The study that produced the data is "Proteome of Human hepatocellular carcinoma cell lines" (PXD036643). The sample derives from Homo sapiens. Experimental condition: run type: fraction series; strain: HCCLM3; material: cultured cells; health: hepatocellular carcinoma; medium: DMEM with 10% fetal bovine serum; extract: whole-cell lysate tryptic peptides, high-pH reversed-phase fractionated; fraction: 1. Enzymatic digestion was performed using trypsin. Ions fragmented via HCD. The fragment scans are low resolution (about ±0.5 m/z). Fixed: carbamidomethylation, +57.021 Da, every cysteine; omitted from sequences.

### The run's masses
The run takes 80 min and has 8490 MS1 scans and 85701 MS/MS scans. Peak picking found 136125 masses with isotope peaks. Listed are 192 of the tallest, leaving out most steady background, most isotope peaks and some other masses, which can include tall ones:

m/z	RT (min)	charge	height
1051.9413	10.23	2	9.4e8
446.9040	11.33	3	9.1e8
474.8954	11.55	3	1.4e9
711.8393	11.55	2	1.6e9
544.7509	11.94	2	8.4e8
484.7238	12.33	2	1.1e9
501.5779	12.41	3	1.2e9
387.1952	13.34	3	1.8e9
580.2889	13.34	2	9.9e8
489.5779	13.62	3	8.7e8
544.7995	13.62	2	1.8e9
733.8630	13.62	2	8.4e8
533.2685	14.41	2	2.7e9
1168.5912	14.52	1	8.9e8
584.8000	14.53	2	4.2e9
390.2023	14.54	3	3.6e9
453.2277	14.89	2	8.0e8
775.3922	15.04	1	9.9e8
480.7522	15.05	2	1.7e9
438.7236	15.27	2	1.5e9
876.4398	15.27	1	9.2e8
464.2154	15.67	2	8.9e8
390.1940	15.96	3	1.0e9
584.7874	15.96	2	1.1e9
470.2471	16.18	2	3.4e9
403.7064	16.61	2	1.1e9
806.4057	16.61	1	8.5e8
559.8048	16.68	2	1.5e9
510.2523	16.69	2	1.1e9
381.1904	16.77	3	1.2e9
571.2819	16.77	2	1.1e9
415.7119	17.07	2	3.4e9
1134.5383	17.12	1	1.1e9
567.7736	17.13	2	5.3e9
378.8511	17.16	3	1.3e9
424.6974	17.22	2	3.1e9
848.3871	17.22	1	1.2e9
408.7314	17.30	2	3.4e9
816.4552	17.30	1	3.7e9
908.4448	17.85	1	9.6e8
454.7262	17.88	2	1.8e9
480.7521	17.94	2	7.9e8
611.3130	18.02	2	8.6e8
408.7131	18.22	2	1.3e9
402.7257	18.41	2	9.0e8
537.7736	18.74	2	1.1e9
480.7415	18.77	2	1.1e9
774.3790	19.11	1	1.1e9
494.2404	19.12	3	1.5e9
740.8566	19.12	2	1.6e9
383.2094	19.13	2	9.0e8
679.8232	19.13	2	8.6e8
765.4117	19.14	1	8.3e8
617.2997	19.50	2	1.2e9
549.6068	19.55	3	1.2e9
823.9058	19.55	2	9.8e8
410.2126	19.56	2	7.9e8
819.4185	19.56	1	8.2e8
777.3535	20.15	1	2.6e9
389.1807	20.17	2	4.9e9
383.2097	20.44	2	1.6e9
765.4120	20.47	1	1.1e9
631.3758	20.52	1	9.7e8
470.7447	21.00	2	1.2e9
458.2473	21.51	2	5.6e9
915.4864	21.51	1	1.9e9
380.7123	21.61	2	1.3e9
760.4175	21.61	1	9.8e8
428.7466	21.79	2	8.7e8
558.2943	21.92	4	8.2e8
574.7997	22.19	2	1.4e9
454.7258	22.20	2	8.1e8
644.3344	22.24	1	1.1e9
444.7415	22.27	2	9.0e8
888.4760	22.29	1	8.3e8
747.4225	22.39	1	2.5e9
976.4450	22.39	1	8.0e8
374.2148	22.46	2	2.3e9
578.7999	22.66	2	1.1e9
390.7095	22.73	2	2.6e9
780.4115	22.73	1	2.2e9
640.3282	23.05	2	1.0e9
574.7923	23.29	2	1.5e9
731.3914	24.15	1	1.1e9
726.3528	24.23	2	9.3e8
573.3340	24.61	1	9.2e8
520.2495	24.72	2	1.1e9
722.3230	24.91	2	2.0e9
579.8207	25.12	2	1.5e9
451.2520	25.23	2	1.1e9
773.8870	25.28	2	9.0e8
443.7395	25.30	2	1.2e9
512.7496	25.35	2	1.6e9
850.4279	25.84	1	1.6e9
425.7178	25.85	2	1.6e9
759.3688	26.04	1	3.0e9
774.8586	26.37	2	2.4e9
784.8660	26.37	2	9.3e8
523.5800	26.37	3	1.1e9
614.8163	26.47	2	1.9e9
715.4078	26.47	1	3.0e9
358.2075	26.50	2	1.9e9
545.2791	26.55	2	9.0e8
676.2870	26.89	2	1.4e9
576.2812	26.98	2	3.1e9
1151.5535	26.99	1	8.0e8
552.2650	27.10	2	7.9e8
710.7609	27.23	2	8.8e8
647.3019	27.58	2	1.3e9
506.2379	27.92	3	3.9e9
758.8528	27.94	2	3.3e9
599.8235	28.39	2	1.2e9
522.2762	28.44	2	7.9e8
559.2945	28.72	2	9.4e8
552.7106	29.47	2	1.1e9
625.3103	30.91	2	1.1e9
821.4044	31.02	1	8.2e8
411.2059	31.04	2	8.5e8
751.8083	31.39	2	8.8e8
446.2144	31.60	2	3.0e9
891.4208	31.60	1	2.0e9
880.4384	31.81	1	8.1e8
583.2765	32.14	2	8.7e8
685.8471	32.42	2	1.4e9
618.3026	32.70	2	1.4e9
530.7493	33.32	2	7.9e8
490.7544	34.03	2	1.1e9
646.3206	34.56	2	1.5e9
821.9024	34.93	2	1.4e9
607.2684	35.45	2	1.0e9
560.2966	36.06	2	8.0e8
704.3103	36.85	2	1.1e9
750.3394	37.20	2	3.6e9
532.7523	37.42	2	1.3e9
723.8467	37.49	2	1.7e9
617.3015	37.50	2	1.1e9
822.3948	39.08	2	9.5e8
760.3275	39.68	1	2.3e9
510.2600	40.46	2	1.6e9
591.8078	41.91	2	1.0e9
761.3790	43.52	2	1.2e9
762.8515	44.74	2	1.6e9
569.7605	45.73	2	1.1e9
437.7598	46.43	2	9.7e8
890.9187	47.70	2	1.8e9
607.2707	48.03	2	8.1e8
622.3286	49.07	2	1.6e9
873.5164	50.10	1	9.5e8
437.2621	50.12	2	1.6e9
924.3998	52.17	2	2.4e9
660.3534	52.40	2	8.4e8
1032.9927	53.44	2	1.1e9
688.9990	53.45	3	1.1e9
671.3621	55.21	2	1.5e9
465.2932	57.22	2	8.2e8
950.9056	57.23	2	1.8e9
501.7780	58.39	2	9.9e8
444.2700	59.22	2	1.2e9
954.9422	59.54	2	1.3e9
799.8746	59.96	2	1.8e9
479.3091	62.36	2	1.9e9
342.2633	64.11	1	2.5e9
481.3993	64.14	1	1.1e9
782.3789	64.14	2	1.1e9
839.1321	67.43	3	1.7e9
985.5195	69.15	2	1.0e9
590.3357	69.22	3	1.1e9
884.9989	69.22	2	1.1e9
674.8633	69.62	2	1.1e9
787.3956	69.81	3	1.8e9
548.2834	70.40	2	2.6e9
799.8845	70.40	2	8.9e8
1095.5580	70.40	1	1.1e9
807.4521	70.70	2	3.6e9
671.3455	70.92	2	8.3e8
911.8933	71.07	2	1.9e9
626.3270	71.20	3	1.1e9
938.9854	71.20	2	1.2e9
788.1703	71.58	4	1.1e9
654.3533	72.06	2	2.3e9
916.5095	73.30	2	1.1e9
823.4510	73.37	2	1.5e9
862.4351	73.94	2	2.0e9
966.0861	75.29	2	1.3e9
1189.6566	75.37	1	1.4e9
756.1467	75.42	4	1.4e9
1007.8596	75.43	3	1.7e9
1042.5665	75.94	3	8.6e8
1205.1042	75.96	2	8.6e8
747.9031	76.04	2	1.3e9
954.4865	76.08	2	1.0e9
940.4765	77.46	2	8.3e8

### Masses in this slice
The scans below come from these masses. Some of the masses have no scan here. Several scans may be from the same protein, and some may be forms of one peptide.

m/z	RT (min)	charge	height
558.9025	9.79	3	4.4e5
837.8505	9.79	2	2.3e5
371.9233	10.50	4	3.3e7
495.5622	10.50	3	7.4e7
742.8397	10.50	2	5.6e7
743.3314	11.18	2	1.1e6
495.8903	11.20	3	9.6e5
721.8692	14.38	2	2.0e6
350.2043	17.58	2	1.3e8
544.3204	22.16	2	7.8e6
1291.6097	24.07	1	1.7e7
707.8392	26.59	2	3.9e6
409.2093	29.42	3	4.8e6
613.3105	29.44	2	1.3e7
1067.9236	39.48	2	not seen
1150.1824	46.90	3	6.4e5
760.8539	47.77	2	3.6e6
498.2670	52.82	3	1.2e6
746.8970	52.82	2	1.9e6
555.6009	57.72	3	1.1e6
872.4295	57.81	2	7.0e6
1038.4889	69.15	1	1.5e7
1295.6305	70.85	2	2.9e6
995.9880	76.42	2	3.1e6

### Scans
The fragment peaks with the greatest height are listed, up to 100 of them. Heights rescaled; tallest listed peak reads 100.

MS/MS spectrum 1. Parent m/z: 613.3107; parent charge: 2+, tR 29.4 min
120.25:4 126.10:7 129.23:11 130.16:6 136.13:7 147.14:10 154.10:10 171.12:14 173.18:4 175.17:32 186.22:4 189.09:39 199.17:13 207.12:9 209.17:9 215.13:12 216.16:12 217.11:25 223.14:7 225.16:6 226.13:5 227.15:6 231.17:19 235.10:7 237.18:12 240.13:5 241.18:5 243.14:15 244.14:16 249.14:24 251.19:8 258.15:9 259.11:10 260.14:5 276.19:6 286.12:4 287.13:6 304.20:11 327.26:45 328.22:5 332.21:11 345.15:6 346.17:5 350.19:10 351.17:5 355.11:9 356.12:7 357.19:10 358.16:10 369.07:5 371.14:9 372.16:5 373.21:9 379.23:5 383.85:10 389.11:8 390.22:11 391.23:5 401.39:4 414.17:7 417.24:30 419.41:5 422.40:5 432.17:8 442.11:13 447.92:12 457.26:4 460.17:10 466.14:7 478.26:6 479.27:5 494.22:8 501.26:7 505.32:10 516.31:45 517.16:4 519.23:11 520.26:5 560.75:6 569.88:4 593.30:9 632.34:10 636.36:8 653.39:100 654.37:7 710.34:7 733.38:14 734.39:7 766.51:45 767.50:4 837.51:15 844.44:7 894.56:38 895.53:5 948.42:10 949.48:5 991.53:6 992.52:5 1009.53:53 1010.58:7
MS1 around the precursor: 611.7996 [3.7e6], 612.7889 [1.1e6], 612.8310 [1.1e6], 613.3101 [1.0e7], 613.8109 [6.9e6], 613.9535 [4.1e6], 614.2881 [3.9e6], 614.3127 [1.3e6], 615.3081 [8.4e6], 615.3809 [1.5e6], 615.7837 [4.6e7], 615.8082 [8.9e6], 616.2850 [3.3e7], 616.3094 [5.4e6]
Possible peptides:
#1 SEDGAIHVIER, 0.99
From: SEC14-like protein 1 (SEC14L1, Q92503)
Peak annotations: [(175.17, "y1"), (189.09, "a2"), (199.17, "b2-H2O"), (217.11, "b2"), (286.12, "y2-H2O"), (287.13, "y2-NH3"), (304.20, "y2"), (327.26, "y5++"), (332.21, "b3"), (371.14, "b4-H2O"), (383.85, "y6++"), (389.11, "b4"), (417.24, "y3"), (432.17, "a5"), (442.11, "b5-H2O"), (447.92, "y8++"), (460.17, "b5"), (505.32, "y9++"), (516.31, "y4"), (517.16, "y4 isotope"), (636.36, "y5-NH3"), (653.39, "y5"), (654.37, "y5 isotope"), (710.34, "b7"), (766.51, "y6"), (767.50, "y6 isotope"), (837.51, "y7"), (894.56, "y8"), (895.53, "y8 isotope"), (991.53, "y9-H2O"), (1009.53, "y9"), (1010.58, "y9 isotope")]

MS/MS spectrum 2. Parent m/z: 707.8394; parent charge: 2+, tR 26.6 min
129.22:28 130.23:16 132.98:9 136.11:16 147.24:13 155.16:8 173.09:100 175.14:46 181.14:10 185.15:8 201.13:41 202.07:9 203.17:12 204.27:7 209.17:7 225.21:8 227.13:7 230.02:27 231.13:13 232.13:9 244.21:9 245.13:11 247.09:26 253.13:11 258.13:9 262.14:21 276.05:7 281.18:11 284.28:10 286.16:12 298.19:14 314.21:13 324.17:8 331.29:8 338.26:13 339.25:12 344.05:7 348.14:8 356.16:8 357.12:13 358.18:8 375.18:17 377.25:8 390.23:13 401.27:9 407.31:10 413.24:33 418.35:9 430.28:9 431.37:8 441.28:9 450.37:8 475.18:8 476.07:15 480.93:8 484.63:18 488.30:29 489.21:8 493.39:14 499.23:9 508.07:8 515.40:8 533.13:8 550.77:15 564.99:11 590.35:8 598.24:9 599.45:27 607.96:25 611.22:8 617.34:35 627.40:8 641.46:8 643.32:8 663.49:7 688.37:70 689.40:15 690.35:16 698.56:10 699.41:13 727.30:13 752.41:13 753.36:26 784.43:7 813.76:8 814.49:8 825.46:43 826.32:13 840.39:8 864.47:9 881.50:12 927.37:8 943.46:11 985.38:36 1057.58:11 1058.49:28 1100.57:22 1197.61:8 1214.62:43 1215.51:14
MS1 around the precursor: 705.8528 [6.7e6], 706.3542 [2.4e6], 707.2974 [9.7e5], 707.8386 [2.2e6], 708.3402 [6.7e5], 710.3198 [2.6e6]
Possible peptides:
#1 TVNDCHAEIISR, 0.99
From: Double-stranded RNA-specific adenosine deaminase (ADAR, P55265)
Peak annotations: [(173.09, "a2"), (175.14, "y1"), (201.13, "b2"), (245.13, "y2-NH3"), (262.14, "y2"), (298.19, "b3-NH3"), (375.18, "y3"), (413.24, "y7++ or b4-NH3"), (430.28, "b4"), (488.30, "y4"), (489.21, "y4 isotope"), (493.39, "y8++"), (550.77, "y9++"), (590.35, "b5"), (607.96, "y10++"), (617.34, "y5"), (688.37, "y6"), (689.40, "y6 isotope"), (727.30, "b6"), (825.46, "y7"), (826.32, "y7 isotope"), (927.37, "b8"), (985.38, "y8"), (1100.57, "y9"), (1214.62, "y10"), (1215.51, "y10 isotope")]

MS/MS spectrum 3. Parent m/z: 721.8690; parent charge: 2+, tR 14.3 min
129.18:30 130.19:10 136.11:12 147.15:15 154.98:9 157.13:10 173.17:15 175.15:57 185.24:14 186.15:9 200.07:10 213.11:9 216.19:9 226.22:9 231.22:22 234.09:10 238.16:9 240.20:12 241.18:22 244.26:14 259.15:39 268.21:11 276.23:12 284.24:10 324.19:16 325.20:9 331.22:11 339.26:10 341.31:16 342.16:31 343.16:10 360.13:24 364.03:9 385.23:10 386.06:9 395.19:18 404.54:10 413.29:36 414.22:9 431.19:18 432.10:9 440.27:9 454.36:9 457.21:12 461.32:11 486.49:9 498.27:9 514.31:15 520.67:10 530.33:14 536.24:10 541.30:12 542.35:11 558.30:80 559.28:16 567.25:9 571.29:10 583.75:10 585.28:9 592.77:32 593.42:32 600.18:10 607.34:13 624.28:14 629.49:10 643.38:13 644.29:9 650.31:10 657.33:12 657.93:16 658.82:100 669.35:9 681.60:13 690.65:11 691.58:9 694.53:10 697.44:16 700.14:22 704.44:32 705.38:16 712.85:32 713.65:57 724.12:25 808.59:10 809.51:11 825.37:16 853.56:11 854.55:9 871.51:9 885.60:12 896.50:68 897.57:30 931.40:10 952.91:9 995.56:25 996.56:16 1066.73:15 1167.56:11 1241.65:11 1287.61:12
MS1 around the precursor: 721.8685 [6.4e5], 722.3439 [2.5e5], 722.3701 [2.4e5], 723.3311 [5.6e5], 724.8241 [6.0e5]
Possible peptides:
#1 EETAVAQRPGGATR, 0.99
From: Golgin subfamily A member 1 (GOLGA1, Q92805)
Peak annotations: [(157.13, "y1-H2O"), (175.15, "y1"), (241.18, "b2-H2O"), (259.15, "b2"), (276.23, "y2"), (342.16, "b3-H2O"), (360.13, "b3"), (431.19, "b4"), (461.32, "y5"), (530.33, "b5"), (541.30, "y6-NH3"), (558.30, "y6"), (559.28, "y6 isotope"), (592.77, "y12++"), (657.33, "y13++"), (712.85, "p-H2O++"), (896.50, "y9-NH3"), (897.57, "y9-NH3 isotope"), (995.56, "y10-NH3"), (996.56, "y10-NH3 isotope"), (1167.56, "b12")]

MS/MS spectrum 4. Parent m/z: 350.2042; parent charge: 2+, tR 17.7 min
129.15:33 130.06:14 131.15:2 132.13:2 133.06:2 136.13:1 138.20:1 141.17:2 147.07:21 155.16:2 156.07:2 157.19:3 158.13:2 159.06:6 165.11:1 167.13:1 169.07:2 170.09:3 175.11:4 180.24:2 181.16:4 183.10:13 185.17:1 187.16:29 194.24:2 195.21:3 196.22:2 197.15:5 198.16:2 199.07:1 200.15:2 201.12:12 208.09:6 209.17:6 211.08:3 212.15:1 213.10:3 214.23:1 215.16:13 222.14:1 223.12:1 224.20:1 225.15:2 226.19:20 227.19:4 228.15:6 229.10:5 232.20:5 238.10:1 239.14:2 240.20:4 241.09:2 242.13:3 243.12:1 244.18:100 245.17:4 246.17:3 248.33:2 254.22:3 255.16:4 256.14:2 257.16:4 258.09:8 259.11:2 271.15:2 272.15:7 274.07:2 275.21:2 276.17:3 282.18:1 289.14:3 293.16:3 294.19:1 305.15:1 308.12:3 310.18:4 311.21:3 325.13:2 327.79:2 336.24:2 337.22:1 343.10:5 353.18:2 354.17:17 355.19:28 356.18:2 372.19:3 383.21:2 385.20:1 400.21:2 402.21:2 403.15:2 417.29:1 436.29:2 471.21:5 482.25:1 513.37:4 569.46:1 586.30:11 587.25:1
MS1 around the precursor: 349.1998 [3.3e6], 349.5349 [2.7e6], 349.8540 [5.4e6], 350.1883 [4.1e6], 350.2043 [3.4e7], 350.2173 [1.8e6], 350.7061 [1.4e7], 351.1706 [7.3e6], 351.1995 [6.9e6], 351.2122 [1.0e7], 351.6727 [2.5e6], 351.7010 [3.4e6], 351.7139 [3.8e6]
Possible peptides:
#1 EGGLVPK, 0.45
#2 SAPSIPK, 0.10
#3 something else, 0.45
From: SEC14-like protein 1 (SEC14L1, Q92503) (or a close relative), if the peptide is right
Peak annotations (top candidate): [(129.15, "y1-H2O"), (147.07, "y1"), (159.06, "a2"), (187.16, "b2"), (226.19, "b3-H2O or y2-H2O"), (244.18, "y2 or b3"), (513.37, "y5")]

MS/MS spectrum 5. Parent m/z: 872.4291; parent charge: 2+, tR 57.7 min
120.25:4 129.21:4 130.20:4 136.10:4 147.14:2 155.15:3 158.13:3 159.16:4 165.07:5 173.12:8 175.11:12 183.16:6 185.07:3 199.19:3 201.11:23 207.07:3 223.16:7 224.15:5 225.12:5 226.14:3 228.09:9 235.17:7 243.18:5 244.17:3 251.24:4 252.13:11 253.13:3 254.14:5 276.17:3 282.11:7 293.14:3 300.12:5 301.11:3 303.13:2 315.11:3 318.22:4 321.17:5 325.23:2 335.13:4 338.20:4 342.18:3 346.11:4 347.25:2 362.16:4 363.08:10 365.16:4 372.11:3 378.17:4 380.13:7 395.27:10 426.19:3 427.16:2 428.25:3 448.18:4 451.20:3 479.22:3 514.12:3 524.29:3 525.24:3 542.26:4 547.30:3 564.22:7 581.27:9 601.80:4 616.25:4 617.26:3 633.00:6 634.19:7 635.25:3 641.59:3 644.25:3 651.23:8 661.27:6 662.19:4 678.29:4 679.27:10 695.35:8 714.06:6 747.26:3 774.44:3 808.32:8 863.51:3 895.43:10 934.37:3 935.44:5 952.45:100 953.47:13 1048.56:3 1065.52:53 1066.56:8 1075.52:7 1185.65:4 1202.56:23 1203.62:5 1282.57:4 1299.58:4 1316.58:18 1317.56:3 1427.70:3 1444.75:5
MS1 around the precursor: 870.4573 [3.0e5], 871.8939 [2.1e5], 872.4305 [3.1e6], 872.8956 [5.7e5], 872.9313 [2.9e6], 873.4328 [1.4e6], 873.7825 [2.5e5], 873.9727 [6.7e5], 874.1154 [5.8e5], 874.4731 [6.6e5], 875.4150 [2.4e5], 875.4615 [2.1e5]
Possible peptides: not identified

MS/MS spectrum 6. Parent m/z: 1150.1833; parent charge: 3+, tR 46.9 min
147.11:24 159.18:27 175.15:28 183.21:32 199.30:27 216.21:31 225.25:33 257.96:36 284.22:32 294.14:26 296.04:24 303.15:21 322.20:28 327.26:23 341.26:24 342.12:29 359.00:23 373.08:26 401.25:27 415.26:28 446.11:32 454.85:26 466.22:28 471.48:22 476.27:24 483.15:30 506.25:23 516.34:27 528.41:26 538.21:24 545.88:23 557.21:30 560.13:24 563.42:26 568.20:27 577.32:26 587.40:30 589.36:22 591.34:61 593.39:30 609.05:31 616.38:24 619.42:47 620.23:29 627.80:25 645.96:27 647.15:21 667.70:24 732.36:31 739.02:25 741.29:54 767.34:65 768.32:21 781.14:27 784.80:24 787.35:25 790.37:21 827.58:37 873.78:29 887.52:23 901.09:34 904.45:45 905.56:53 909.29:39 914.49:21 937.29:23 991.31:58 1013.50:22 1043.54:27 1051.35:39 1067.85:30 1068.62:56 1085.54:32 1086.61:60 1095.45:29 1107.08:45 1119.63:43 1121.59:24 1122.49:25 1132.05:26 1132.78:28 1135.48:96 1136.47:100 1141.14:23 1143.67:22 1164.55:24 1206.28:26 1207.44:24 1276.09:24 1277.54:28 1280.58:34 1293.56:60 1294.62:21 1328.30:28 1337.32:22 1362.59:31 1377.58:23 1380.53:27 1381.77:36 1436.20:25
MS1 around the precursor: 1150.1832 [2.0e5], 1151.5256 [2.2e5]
Possible peptides:
#1 GSMTSLESSHSGFSQLSAATTSSSQSHSSSMISR picked at isotope +1, 0.90
From: SEC14-like protein 1 (SEC14L1, Q92503)
Peak annotations: [(175.15, "y1"), (446.11, "b5-H2O"), (506.25, "y4"), (577.32, "b6"), (593.39, "y5"), (741.29, "y14++"), (767.34, "y7"), (768.32, "y7 isotope"), (827.58, "y16++"), (904.45, "y8"), (991.31, "y9"), (1119.63, "y10"), (1121.59, "b23++"), (1293.56, "y12"), (1294.62, "y12 isotope"), (1328.30, "y26++"), (1377.58, "b14-H2O"), (1380.53, "y13"), (1436.20, "y28++")]

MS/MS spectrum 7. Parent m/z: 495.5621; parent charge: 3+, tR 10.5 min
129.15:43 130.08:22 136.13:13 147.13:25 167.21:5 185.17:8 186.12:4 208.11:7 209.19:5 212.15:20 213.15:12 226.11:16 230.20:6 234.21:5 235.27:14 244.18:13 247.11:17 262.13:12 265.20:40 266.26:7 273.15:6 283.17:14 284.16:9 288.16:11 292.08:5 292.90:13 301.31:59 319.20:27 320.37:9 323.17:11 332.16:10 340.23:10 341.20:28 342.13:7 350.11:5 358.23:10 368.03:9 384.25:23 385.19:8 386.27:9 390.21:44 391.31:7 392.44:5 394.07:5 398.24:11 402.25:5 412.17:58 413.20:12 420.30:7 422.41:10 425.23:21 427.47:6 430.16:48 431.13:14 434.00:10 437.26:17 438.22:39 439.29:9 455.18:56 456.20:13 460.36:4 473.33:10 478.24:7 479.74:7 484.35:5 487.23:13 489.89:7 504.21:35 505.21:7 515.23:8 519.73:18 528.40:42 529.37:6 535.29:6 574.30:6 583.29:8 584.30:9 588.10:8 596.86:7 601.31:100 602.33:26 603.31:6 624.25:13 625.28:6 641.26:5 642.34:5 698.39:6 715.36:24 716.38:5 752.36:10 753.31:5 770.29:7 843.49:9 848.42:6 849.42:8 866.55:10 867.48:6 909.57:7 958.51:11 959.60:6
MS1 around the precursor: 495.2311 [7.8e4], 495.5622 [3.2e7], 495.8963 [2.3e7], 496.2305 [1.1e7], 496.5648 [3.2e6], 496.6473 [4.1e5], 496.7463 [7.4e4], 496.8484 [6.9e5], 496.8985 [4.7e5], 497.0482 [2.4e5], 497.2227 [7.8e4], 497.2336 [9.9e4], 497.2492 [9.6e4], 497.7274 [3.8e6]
Possible peptides:
#1 EYHPDKNPNAGDK, 0.99
From: DnaJ homolog subfamily A member 2 (DNAJA2, O60884)
Peak annotations: [(129.15, "y1-H2O"), (136.13, "imm Y"), (147.13, "y1"), (244.18, "y2-H2O"), (262.13, "y2"), (265.20, "a2"), (301.31, "y6++"), (319.20, "y3"), (358.23, "y7++"), (390.21, "y4"), (391.31, "y4 isotope"), (402.25, "a3"), (412.17, "b3-H2O"), (413.20, "b3-H2O isotope"), (422.41, "y8++"), (430.16, "b3"), (431.13, "b3 isotope"), (479.74, "y9++"), (487.23, "y5-NH3"), (504.21, "y5"), (505.21, "y5 isotope"), (528.40, "y10++"), (596.86, "y11++"), (601.31, "y6"), (602.33, "y6 isotope"), (624.25, "b5-H2O"), (625.28, "b5-H2O isotope"), (642.34, "b5"), (715.36, "y7"), (716.38, "y7 isotope"), (752.36, "b6-H2O"), (770.29, "b6"), (843.49, "y8"), (958.51, "y9"), (959.60, "y9 isotope")]

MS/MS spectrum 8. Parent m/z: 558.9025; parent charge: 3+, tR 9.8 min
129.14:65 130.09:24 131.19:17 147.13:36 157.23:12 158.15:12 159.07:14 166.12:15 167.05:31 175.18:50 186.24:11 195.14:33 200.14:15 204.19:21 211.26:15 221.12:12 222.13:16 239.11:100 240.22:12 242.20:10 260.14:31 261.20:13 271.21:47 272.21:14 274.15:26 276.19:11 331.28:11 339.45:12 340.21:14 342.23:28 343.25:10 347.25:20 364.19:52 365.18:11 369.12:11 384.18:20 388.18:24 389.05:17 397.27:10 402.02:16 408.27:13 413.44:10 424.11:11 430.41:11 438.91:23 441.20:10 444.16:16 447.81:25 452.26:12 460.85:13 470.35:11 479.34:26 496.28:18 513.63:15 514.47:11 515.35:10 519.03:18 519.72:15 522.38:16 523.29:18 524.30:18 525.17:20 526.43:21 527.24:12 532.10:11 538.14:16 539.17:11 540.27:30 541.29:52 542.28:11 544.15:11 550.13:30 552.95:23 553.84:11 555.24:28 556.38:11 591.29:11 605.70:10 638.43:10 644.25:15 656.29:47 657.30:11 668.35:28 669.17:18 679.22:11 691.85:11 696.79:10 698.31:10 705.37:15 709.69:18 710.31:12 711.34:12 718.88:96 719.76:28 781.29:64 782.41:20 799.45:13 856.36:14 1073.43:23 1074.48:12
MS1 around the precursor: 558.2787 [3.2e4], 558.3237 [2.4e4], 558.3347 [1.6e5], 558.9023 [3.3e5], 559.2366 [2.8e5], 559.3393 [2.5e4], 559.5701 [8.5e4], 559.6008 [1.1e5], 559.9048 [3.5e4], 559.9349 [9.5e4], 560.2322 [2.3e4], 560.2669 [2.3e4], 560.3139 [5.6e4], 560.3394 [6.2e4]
Possible peptides:
#1 THTGERPN[+0.9840]ACADCGK, 0.90
From: Zinc finger protein 787 (ZNF787, Q6DD87)
Peak annotations: [(129.14, "y1-H2O"), (147.13, "y1"), (204.19, "y2"), (221.12, "b2-H2O"), (239.11, "b2"), (340.21, "b3"), (364.19, "y3"), (365.18, "y3 isotope"), (397.27, "b4"), (447.81, "b8++"), (550.13, "y5"), (656.29, "b12++"), (668.35, "y12++"), (710.31, "y6"), (718.88, "y13++"), (781.29, "y7"), (782.41, "y7 isotope")]

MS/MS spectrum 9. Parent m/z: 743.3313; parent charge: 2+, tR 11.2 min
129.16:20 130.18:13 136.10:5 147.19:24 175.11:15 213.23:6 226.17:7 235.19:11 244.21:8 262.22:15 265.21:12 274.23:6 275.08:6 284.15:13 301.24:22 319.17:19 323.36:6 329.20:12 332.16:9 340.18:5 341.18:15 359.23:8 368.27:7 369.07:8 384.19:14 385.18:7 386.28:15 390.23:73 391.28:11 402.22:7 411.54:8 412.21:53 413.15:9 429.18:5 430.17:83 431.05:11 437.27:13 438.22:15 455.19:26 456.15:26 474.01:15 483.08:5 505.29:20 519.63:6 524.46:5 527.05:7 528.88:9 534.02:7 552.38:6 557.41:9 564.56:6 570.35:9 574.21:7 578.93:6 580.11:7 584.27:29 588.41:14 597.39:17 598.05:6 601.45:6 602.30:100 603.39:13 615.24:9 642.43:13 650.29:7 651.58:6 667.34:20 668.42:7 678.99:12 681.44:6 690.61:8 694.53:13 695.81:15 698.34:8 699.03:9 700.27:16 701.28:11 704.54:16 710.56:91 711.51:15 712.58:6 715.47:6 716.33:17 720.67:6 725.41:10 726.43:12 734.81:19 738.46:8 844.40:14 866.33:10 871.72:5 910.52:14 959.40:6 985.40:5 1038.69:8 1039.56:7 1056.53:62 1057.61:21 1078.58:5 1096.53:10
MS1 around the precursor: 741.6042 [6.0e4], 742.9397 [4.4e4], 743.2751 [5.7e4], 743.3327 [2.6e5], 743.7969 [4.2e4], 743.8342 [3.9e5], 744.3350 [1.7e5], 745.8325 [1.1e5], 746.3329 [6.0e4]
Relative to scan 7, this peptide measures about 0.98 Da heavier. Recurring here: that scan's b3, y1, y2, y3, y4 and y10++.
Possible peptides:
#1 EYHPDKNPN[+0.9840]AGDK, 0.99
From: DnaJ homolog subfamily A member 2 (DNAJA2, O60884)
Peak annotations: [(129.16, "y1-H2O"), (136.10, "imm Y"), (147.19, "y1"), (244.21, "y2-H2O"), (262.22, "y2"), (265.21, "a2"), (319.17, "y3"), (390.23, "y4"), (391.28, "y4 isotope"), (402.22, "a3"), (412.21, "b3-H2O"), (413.15, "b3-H2O isotope"), (430.17, "b3"), (431.05, "b3 isotope"), (505.29, "y5"), (528.88, "y10++"), (584.27, "y6-H2O or b10++"), (597.39, "y11++"), (602.30, "y6"), (603.39, "y6 isotope"), (678.99, "y12++"), (698.34, "y7-H2O"), (716.33, "y7"), (844.40, "y8"), (866.33, "b7-H2O"), (959.40, "y9"), (1056.53, "y10"), (1057.61, "y10 isotope"), (1078.58, "b9-H2O"), (1096.53, "b9")]

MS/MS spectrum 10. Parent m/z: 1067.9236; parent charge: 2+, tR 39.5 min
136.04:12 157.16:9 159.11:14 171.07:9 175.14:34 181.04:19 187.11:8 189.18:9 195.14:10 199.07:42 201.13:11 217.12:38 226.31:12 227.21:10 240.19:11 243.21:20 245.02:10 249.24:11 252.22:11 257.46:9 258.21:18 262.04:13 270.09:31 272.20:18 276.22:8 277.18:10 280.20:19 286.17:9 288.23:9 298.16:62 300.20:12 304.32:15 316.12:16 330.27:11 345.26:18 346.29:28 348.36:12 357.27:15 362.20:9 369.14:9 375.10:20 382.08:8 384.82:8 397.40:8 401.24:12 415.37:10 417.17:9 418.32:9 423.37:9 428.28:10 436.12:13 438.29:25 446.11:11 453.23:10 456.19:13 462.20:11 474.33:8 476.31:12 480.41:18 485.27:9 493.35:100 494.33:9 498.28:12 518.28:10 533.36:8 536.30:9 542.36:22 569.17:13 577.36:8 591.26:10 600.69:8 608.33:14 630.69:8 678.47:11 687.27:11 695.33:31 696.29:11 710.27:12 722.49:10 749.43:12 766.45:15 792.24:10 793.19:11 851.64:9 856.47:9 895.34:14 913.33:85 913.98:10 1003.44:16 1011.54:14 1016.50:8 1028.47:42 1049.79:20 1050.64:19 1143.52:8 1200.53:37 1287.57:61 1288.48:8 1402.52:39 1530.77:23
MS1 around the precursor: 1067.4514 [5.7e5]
Possible peptides:
#1 ESVASMGADSGDDFASDGSSSR, 0.99
From: Golgin subfamily A member 1 (GOLGA1, Q92805)
Peak annotations: [(157.16, "y1-H2O"), (175.14, "y1"), (189.18, "a2"), (199.07, "b2-H2O"), (217.12, "b2"), (262.04, "y2"), (288.23, "a3"), (298.16, "b3-H2O"), (316.12, "b3"), (369.14, "b4-H2O"), (436.12, "y4"), (456.19, "b5-H2O"), (474.33, "b5"), (493.35, "y5"), (494.33, "y5 isotope"), (577.36, "a6"), (591.26, "y6-NH3"), (608.33, "y6"), (695.33, "y7"), (696.29, "y7 isotope"), (766.45, "y8"), (913.33, "y9"), (1003.44, "y21++"), (1028.47, "y10"), (1143.52, "y11"), (1200.53, "y12"), (1287.57, "y13"), (1288.48, "y13 isotope"), (1402.52, "y14"), (1530.77, "y16")]

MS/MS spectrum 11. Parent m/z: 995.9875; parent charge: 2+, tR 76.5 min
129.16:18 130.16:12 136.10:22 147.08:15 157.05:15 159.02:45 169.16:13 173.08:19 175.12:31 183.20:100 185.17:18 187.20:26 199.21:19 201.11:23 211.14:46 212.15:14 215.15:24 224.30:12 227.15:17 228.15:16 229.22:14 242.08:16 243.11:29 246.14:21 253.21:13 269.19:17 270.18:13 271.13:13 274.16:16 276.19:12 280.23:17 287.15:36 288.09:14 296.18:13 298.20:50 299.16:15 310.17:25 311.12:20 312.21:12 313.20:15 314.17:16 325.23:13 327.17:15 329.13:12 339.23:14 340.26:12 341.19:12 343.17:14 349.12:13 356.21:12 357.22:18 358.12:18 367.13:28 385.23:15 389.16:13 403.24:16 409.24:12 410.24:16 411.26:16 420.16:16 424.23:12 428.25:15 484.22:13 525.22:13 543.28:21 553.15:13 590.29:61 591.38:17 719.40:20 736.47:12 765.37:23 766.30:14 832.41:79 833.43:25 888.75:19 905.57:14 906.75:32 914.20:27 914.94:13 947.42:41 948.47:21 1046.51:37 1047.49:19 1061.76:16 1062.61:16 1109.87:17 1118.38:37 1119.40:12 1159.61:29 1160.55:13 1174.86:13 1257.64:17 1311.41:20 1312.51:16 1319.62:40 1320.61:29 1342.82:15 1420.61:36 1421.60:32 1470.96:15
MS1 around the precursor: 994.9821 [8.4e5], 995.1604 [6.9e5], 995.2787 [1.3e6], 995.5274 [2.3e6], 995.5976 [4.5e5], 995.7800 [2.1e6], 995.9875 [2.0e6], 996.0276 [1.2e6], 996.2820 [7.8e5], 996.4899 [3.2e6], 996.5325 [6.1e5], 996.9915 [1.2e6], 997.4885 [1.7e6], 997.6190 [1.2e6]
Possible peptides:
#1 PISSWTCLVDLEGLNMR, 0.99
From: SEC14-like protein 1 (SEC14L1, Q92503)
Peak annotations: [(157.05, "y1-H2O"), (159.02, "imm W"), (175.12, "y1"), (183.20, "a2"), (211.14, "b2"), (280.23, "b3-H2O"), (298.20, "b3"), (357.22, "a4"), (367.13, "b4-H2O"), (385.23, "b4"), (420.16, "y3"), (543.28, "a5"), (590.29, "y5"), (591.38, "y5 isotope"), (719.40, "y6"), (832.41, "y7"), (833.43, "y7 isotope"), (947.42, "y8"), (948.47, "y8 isotope"), (1046.51, "y9"), (1047.49, "y9 isotope"), (1159.61, "y10"), (1160.55, "y10 isotope"), (1319.62, "y11"), (1320.61, "y11 isotope"), (1420.61, "y12"), (1421.60, "y12 isotope")]

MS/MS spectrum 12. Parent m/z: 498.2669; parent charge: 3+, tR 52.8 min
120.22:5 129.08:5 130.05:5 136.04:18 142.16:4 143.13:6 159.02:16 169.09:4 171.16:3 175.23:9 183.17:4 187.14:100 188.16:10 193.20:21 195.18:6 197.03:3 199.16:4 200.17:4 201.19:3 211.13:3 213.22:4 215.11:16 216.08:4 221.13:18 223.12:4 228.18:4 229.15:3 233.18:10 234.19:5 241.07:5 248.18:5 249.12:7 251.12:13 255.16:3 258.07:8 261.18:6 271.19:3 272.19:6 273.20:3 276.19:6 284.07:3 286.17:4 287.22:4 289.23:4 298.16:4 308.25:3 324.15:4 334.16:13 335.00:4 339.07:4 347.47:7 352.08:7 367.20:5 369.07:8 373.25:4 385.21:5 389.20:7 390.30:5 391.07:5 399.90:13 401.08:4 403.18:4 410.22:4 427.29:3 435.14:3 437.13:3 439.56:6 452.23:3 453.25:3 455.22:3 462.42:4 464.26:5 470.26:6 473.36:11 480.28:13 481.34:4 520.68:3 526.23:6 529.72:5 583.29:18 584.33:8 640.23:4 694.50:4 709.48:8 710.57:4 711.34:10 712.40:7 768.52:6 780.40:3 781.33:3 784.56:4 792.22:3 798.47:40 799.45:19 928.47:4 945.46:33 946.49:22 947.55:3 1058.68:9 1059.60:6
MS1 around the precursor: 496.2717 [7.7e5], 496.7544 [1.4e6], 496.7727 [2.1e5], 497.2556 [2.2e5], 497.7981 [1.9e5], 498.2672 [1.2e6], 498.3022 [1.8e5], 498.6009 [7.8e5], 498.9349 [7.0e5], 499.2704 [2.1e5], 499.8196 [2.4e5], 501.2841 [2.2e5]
Possible peptides:
#1 TLGYLFSQGHLTR, 0.99
From: Double-stranded RNA-specific adenosine deaminase (ADAR, P55265)
Peak annotations: [(136.04, "imm Y"), (175.23, "y1"), (187.14, "a2"), (215.11, "b2"), (272.19, "b3"), (276.19, "y2"), (389.20, "y3"), (399.90, "y7++"), (435.14, "b4"), (473.36, "y8++"), (526.23, "y4"), (529.72, "y9++"), (583.29, "y5"), (584.33, "y5 isotope"), (711.34, "y6"), (798.47, "y7"), (799.45, "y7 isotope"), (945.46, "y8"), (946.49, "y8 isotope"), (1058.68, "y9"), (1059.60, "y9 isotope")]

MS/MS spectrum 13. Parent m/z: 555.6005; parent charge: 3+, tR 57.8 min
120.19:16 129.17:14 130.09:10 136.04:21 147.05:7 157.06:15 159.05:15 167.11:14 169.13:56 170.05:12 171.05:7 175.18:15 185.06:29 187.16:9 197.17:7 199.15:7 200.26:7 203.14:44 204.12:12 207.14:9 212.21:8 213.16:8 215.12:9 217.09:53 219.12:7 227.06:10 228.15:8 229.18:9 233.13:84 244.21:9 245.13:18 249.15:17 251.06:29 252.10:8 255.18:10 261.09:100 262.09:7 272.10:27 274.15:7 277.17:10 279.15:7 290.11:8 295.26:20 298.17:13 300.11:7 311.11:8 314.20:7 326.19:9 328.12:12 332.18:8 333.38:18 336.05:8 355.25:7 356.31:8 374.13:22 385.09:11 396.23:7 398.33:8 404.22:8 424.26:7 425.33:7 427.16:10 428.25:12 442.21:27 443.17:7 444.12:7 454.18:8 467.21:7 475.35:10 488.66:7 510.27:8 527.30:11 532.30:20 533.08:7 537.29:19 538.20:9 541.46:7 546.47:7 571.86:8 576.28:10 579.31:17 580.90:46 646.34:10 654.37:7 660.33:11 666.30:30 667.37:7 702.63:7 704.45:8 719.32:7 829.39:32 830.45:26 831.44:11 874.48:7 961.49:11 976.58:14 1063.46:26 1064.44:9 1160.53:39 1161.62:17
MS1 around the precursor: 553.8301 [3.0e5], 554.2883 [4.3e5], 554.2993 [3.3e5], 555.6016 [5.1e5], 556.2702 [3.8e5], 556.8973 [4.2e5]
Possible peptides:
#1 IMEMPSFYSHGLPR, 0.99
From: Double-stranded RNA-specific adenosine deaminase (ADAR, P55265)
Peak annotations: [(136.04, "imm Y"), (157.06, "y1-H2O"), (175.18, "y1"), (217.09, "a2"), (227.06, "b2-H2O"), (245.13, "b2"), (272.10, "y2"), (290.11, "y5++"), (374.13, "b3"), (385.09, "y3"), (424.26, "y4-H2O"), (442.21, "y4"), (443.17, "y4 isotope"), (488.66, "y8++"), (532.30, "y9++"), (571.86, "y10-H2O++"), (579.31, "y5"), (580.90, "y10++"), (646.34, "y11++"), (666.30, "y6"), (667.37, "y6 isotope"), (829.39, "y7"), (976.58, "y8"), (1063.46, "y9"), (1064.44, "y9 isotope"), (1160.53, "y10"), (1161.62, "y10 isotope")]

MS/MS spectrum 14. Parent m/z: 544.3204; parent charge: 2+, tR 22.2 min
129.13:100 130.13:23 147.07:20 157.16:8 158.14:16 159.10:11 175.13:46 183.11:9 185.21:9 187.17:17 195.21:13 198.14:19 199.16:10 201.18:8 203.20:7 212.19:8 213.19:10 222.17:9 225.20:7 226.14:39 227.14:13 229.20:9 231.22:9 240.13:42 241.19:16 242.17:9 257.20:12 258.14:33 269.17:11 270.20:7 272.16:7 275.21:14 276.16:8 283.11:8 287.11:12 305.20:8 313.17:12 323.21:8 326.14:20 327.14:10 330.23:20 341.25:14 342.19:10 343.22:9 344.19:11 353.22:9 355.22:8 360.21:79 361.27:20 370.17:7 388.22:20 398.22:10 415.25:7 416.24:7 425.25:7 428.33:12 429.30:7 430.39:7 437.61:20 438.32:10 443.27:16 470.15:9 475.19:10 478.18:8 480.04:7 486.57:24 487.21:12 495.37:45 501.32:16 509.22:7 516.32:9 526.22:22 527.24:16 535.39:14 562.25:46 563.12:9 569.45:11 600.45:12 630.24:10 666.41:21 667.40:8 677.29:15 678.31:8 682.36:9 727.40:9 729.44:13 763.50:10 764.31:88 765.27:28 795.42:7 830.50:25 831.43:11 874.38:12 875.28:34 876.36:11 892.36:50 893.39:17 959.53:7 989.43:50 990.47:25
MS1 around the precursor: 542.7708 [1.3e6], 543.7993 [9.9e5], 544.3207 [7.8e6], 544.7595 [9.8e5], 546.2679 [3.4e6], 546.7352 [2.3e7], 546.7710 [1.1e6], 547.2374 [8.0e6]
Possible peptides:
#1 EKTEVLLQK, 0.90
From: Golgin subfamily A member 1 (GOLGA1, Q92805)
Peak annotations: [(129.13, "y1-H2O"), (147.07, "y1"), (240.13, "b2-H2O"), (257.20, "y2-H2O"), (258.14, "b2"), (275.21, "y2"), (341.25, "b3-H2O"), (370.17, "y3-H2O"), (388.22, "y3"), (470.15, "b4-H2O"), (480.04, "y8++"), (501.32, "y4"), (535.39, "p-H2O++"), (600.45, "y5"), (682.36, "b6-H2O"), (729.44, "y6"), (795.42, "b7-H2O"), (830.50, "y7"), (831.43, "y7 isotope")]

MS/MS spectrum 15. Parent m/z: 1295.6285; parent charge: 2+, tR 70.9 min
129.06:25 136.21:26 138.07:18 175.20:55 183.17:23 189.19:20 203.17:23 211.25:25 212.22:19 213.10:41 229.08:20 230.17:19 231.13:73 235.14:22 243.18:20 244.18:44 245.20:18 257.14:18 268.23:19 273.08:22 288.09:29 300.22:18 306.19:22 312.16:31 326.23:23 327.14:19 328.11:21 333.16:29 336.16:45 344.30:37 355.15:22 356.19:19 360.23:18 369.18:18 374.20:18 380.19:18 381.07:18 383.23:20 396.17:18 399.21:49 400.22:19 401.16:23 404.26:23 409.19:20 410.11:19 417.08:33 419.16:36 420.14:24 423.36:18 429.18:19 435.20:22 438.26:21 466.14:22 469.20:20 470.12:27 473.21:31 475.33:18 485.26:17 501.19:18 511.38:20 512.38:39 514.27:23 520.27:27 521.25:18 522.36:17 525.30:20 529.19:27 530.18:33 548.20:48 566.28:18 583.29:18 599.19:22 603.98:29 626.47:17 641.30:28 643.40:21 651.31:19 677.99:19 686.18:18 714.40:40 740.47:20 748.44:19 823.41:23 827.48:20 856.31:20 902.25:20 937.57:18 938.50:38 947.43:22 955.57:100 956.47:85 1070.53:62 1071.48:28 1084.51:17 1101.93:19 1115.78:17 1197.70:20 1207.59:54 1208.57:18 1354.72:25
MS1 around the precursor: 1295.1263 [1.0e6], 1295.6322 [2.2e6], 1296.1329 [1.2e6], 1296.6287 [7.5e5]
Possible peptides:
#1 MGFTELPLTGSTFHDQIAMLSHR picked at isotope +1, 0.99
From: a variant or close relative of Double-stranded RNA-specific adenosine deaminase (ADAR, P55265)
Peak annotations: [(175.20, "y1"), (189.19, "b2"), (312.16, "y2"), (336.16, "b3"), (399.21, "y3"), (400.22, "y3 isotope"), (409.19, "a4"), (419.16, "b4-H2O"), (512.38, "y4"), (548.20, "b5-H2O"), (566.28, "b5"), (643.40, "y5"), (651.31, "a6"), (677.99, "y11++"), (714.40, "y6"), (748.44, "a7"), (827.48, "y7"), (937.57, "y8-H2O"), (938.50, "b17++ or y8-NH3"), (955.57, "y8"), (1070.53, "y9"), (1071.48, "y9 isotope"), (1207.59, "y10"), (1208.57, "y10 isotope"), (1354.72, "y11")]

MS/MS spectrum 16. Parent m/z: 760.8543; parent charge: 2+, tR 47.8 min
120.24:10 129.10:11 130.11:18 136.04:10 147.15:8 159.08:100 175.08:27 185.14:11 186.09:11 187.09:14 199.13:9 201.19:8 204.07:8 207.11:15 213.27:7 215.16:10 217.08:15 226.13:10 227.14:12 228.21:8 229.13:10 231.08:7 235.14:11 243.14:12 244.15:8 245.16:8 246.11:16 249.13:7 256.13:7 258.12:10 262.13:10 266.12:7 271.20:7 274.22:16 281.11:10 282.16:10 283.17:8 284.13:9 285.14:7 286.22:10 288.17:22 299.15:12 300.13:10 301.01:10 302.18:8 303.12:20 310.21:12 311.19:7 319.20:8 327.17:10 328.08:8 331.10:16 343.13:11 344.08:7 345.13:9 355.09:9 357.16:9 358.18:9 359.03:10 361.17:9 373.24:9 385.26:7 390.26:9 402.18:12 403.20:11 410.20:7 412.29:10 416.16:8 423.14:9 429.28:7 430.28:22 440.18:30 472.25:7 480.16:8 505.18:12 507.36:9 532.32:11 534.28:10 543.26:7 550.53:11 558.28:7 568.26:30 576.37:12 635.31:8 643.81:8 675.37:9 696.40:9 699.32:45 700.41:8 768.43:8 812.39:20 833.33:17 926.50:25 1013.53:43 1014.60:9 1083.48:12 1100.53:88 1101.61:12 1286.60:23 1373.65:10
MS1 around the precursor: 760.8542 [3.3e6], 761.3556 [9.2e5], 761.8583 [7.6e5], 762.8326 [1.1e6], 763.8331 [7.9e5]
Possible peptides:
#1 FSWSSNLMQHQR, 0.99
From: Zinc finger protein 787 (ZNF787, Q6DD87)
Peak annotations: [(159.08, "imm W"), (175.08, "y1"), (207.11, "a2"), (217.08, "b2-H2O"), (235.14, "b2"), (303.12, "y2"), (423.14, "y3-NH3"), (440.18, "y3"), (480.16, "a4"), (507.36, "y8++"), (568.26, "y4"), (643.81, "y10++"), (699.32, "y5"), (700.41, "y5 isotope"), (812.39, "y6"), (926.50, "y7"), (1013.53, "y8"), (1014.60, "y8 isotope"), (1083.48, "y9-NH3"), (1100.53, "y9"), (1101.61, "y9 isotope"), (1286.60, "y10"), (1373.65, "y11")]

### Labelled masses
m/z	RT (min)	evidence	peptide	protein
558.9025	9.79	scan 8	THTGERPN[+0.9840]ACADCGK	ZNF787
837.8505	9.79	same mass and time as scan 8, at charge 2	THTGERPN[+0.9840]ACADCGK	ZNF787
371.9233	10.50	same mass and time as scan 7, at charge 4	EYHPDKNPNAGDK	DNAJA2
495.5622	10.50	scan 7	EYHPDKNPNAGDK	DNAJA2
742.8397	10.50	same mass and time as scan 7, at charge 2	EYHPDKNPNAGDK	DNAJA2
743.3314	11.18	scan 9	EYHPDKNPN[+0.9840]AGDK	DNAJA2
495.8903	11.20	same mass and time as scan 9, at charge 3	EYHPDKNPN[+0.9840]AGDK	DNAJA2
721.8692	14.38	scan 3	EETAVAQRPGGATR	GOLGA1
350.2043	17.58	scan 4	EGGLVPK (only a guess)	SEC14L1 (or a close relative), if the peptide is right
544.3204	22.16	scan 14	EKTEVLLQK	GOLGA1
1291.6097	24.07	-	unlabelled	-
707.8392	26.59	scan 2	TVNDCHAEIISR	ADAR
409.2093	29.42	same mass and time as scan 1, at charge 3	SEDGAIHVIER	SEC14L1
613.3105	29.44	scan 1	SEDGAIHVIER	SEC14L1
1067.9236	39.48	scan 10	ESVASMGADSGDDFASDGSSSR	GOLGA1
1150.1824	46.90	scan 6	GSMTSLESSHSGFSQLSAATTSSSQSHSSSMISR picked at isotope +1	SEC14L1
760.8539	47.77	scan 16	FSWSSNLMQHQR	ZNF787
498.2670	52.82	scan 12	TLGYLFSQGHLTR	ADAR
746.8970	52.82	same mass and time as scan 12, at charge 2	TLGYLFSQGHLTR	ADAR
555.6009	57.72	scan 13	IMEMPSFYSHGLPR	ADAR
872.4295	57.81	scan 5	unlabelled	-
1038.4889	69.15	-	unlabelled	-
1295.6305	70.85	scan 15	MGFTELPLTGSTFHDQIAMLSHR picked at isotope +1	a variant or close relative of ADAR
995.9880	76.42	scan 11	PISSWTCLVDLEGLNMR	SEC14L1

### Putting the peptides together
- Scans 1, 6 and 11: 3 peptides of SEC14-like protein 1 (SEC14L1, Q92503). These scans cover residues 47-57, 388-404 and 682-715 of its 715 residues. Scan 4 may belong here too.
- Scans 2, 12, 13 and 15: 4 peptides of Double-stranded RNA-specific adenosine deaminase (ADAR, P55265) or of its close relatives.
- Scans 3, 10 and 14: 3 peptides of Golgin subfamily A member 1 (GOLGA1, Q92805). These scans cover residues 11-24, 32-53 and 516-524 of its 767 residues.
- Scans 8 and 16: 2 peptides of Zinc finger protein 787 (ZNF787, Q6DD87). These scans cover residues 87-101 and 131-142 of its 382 residues.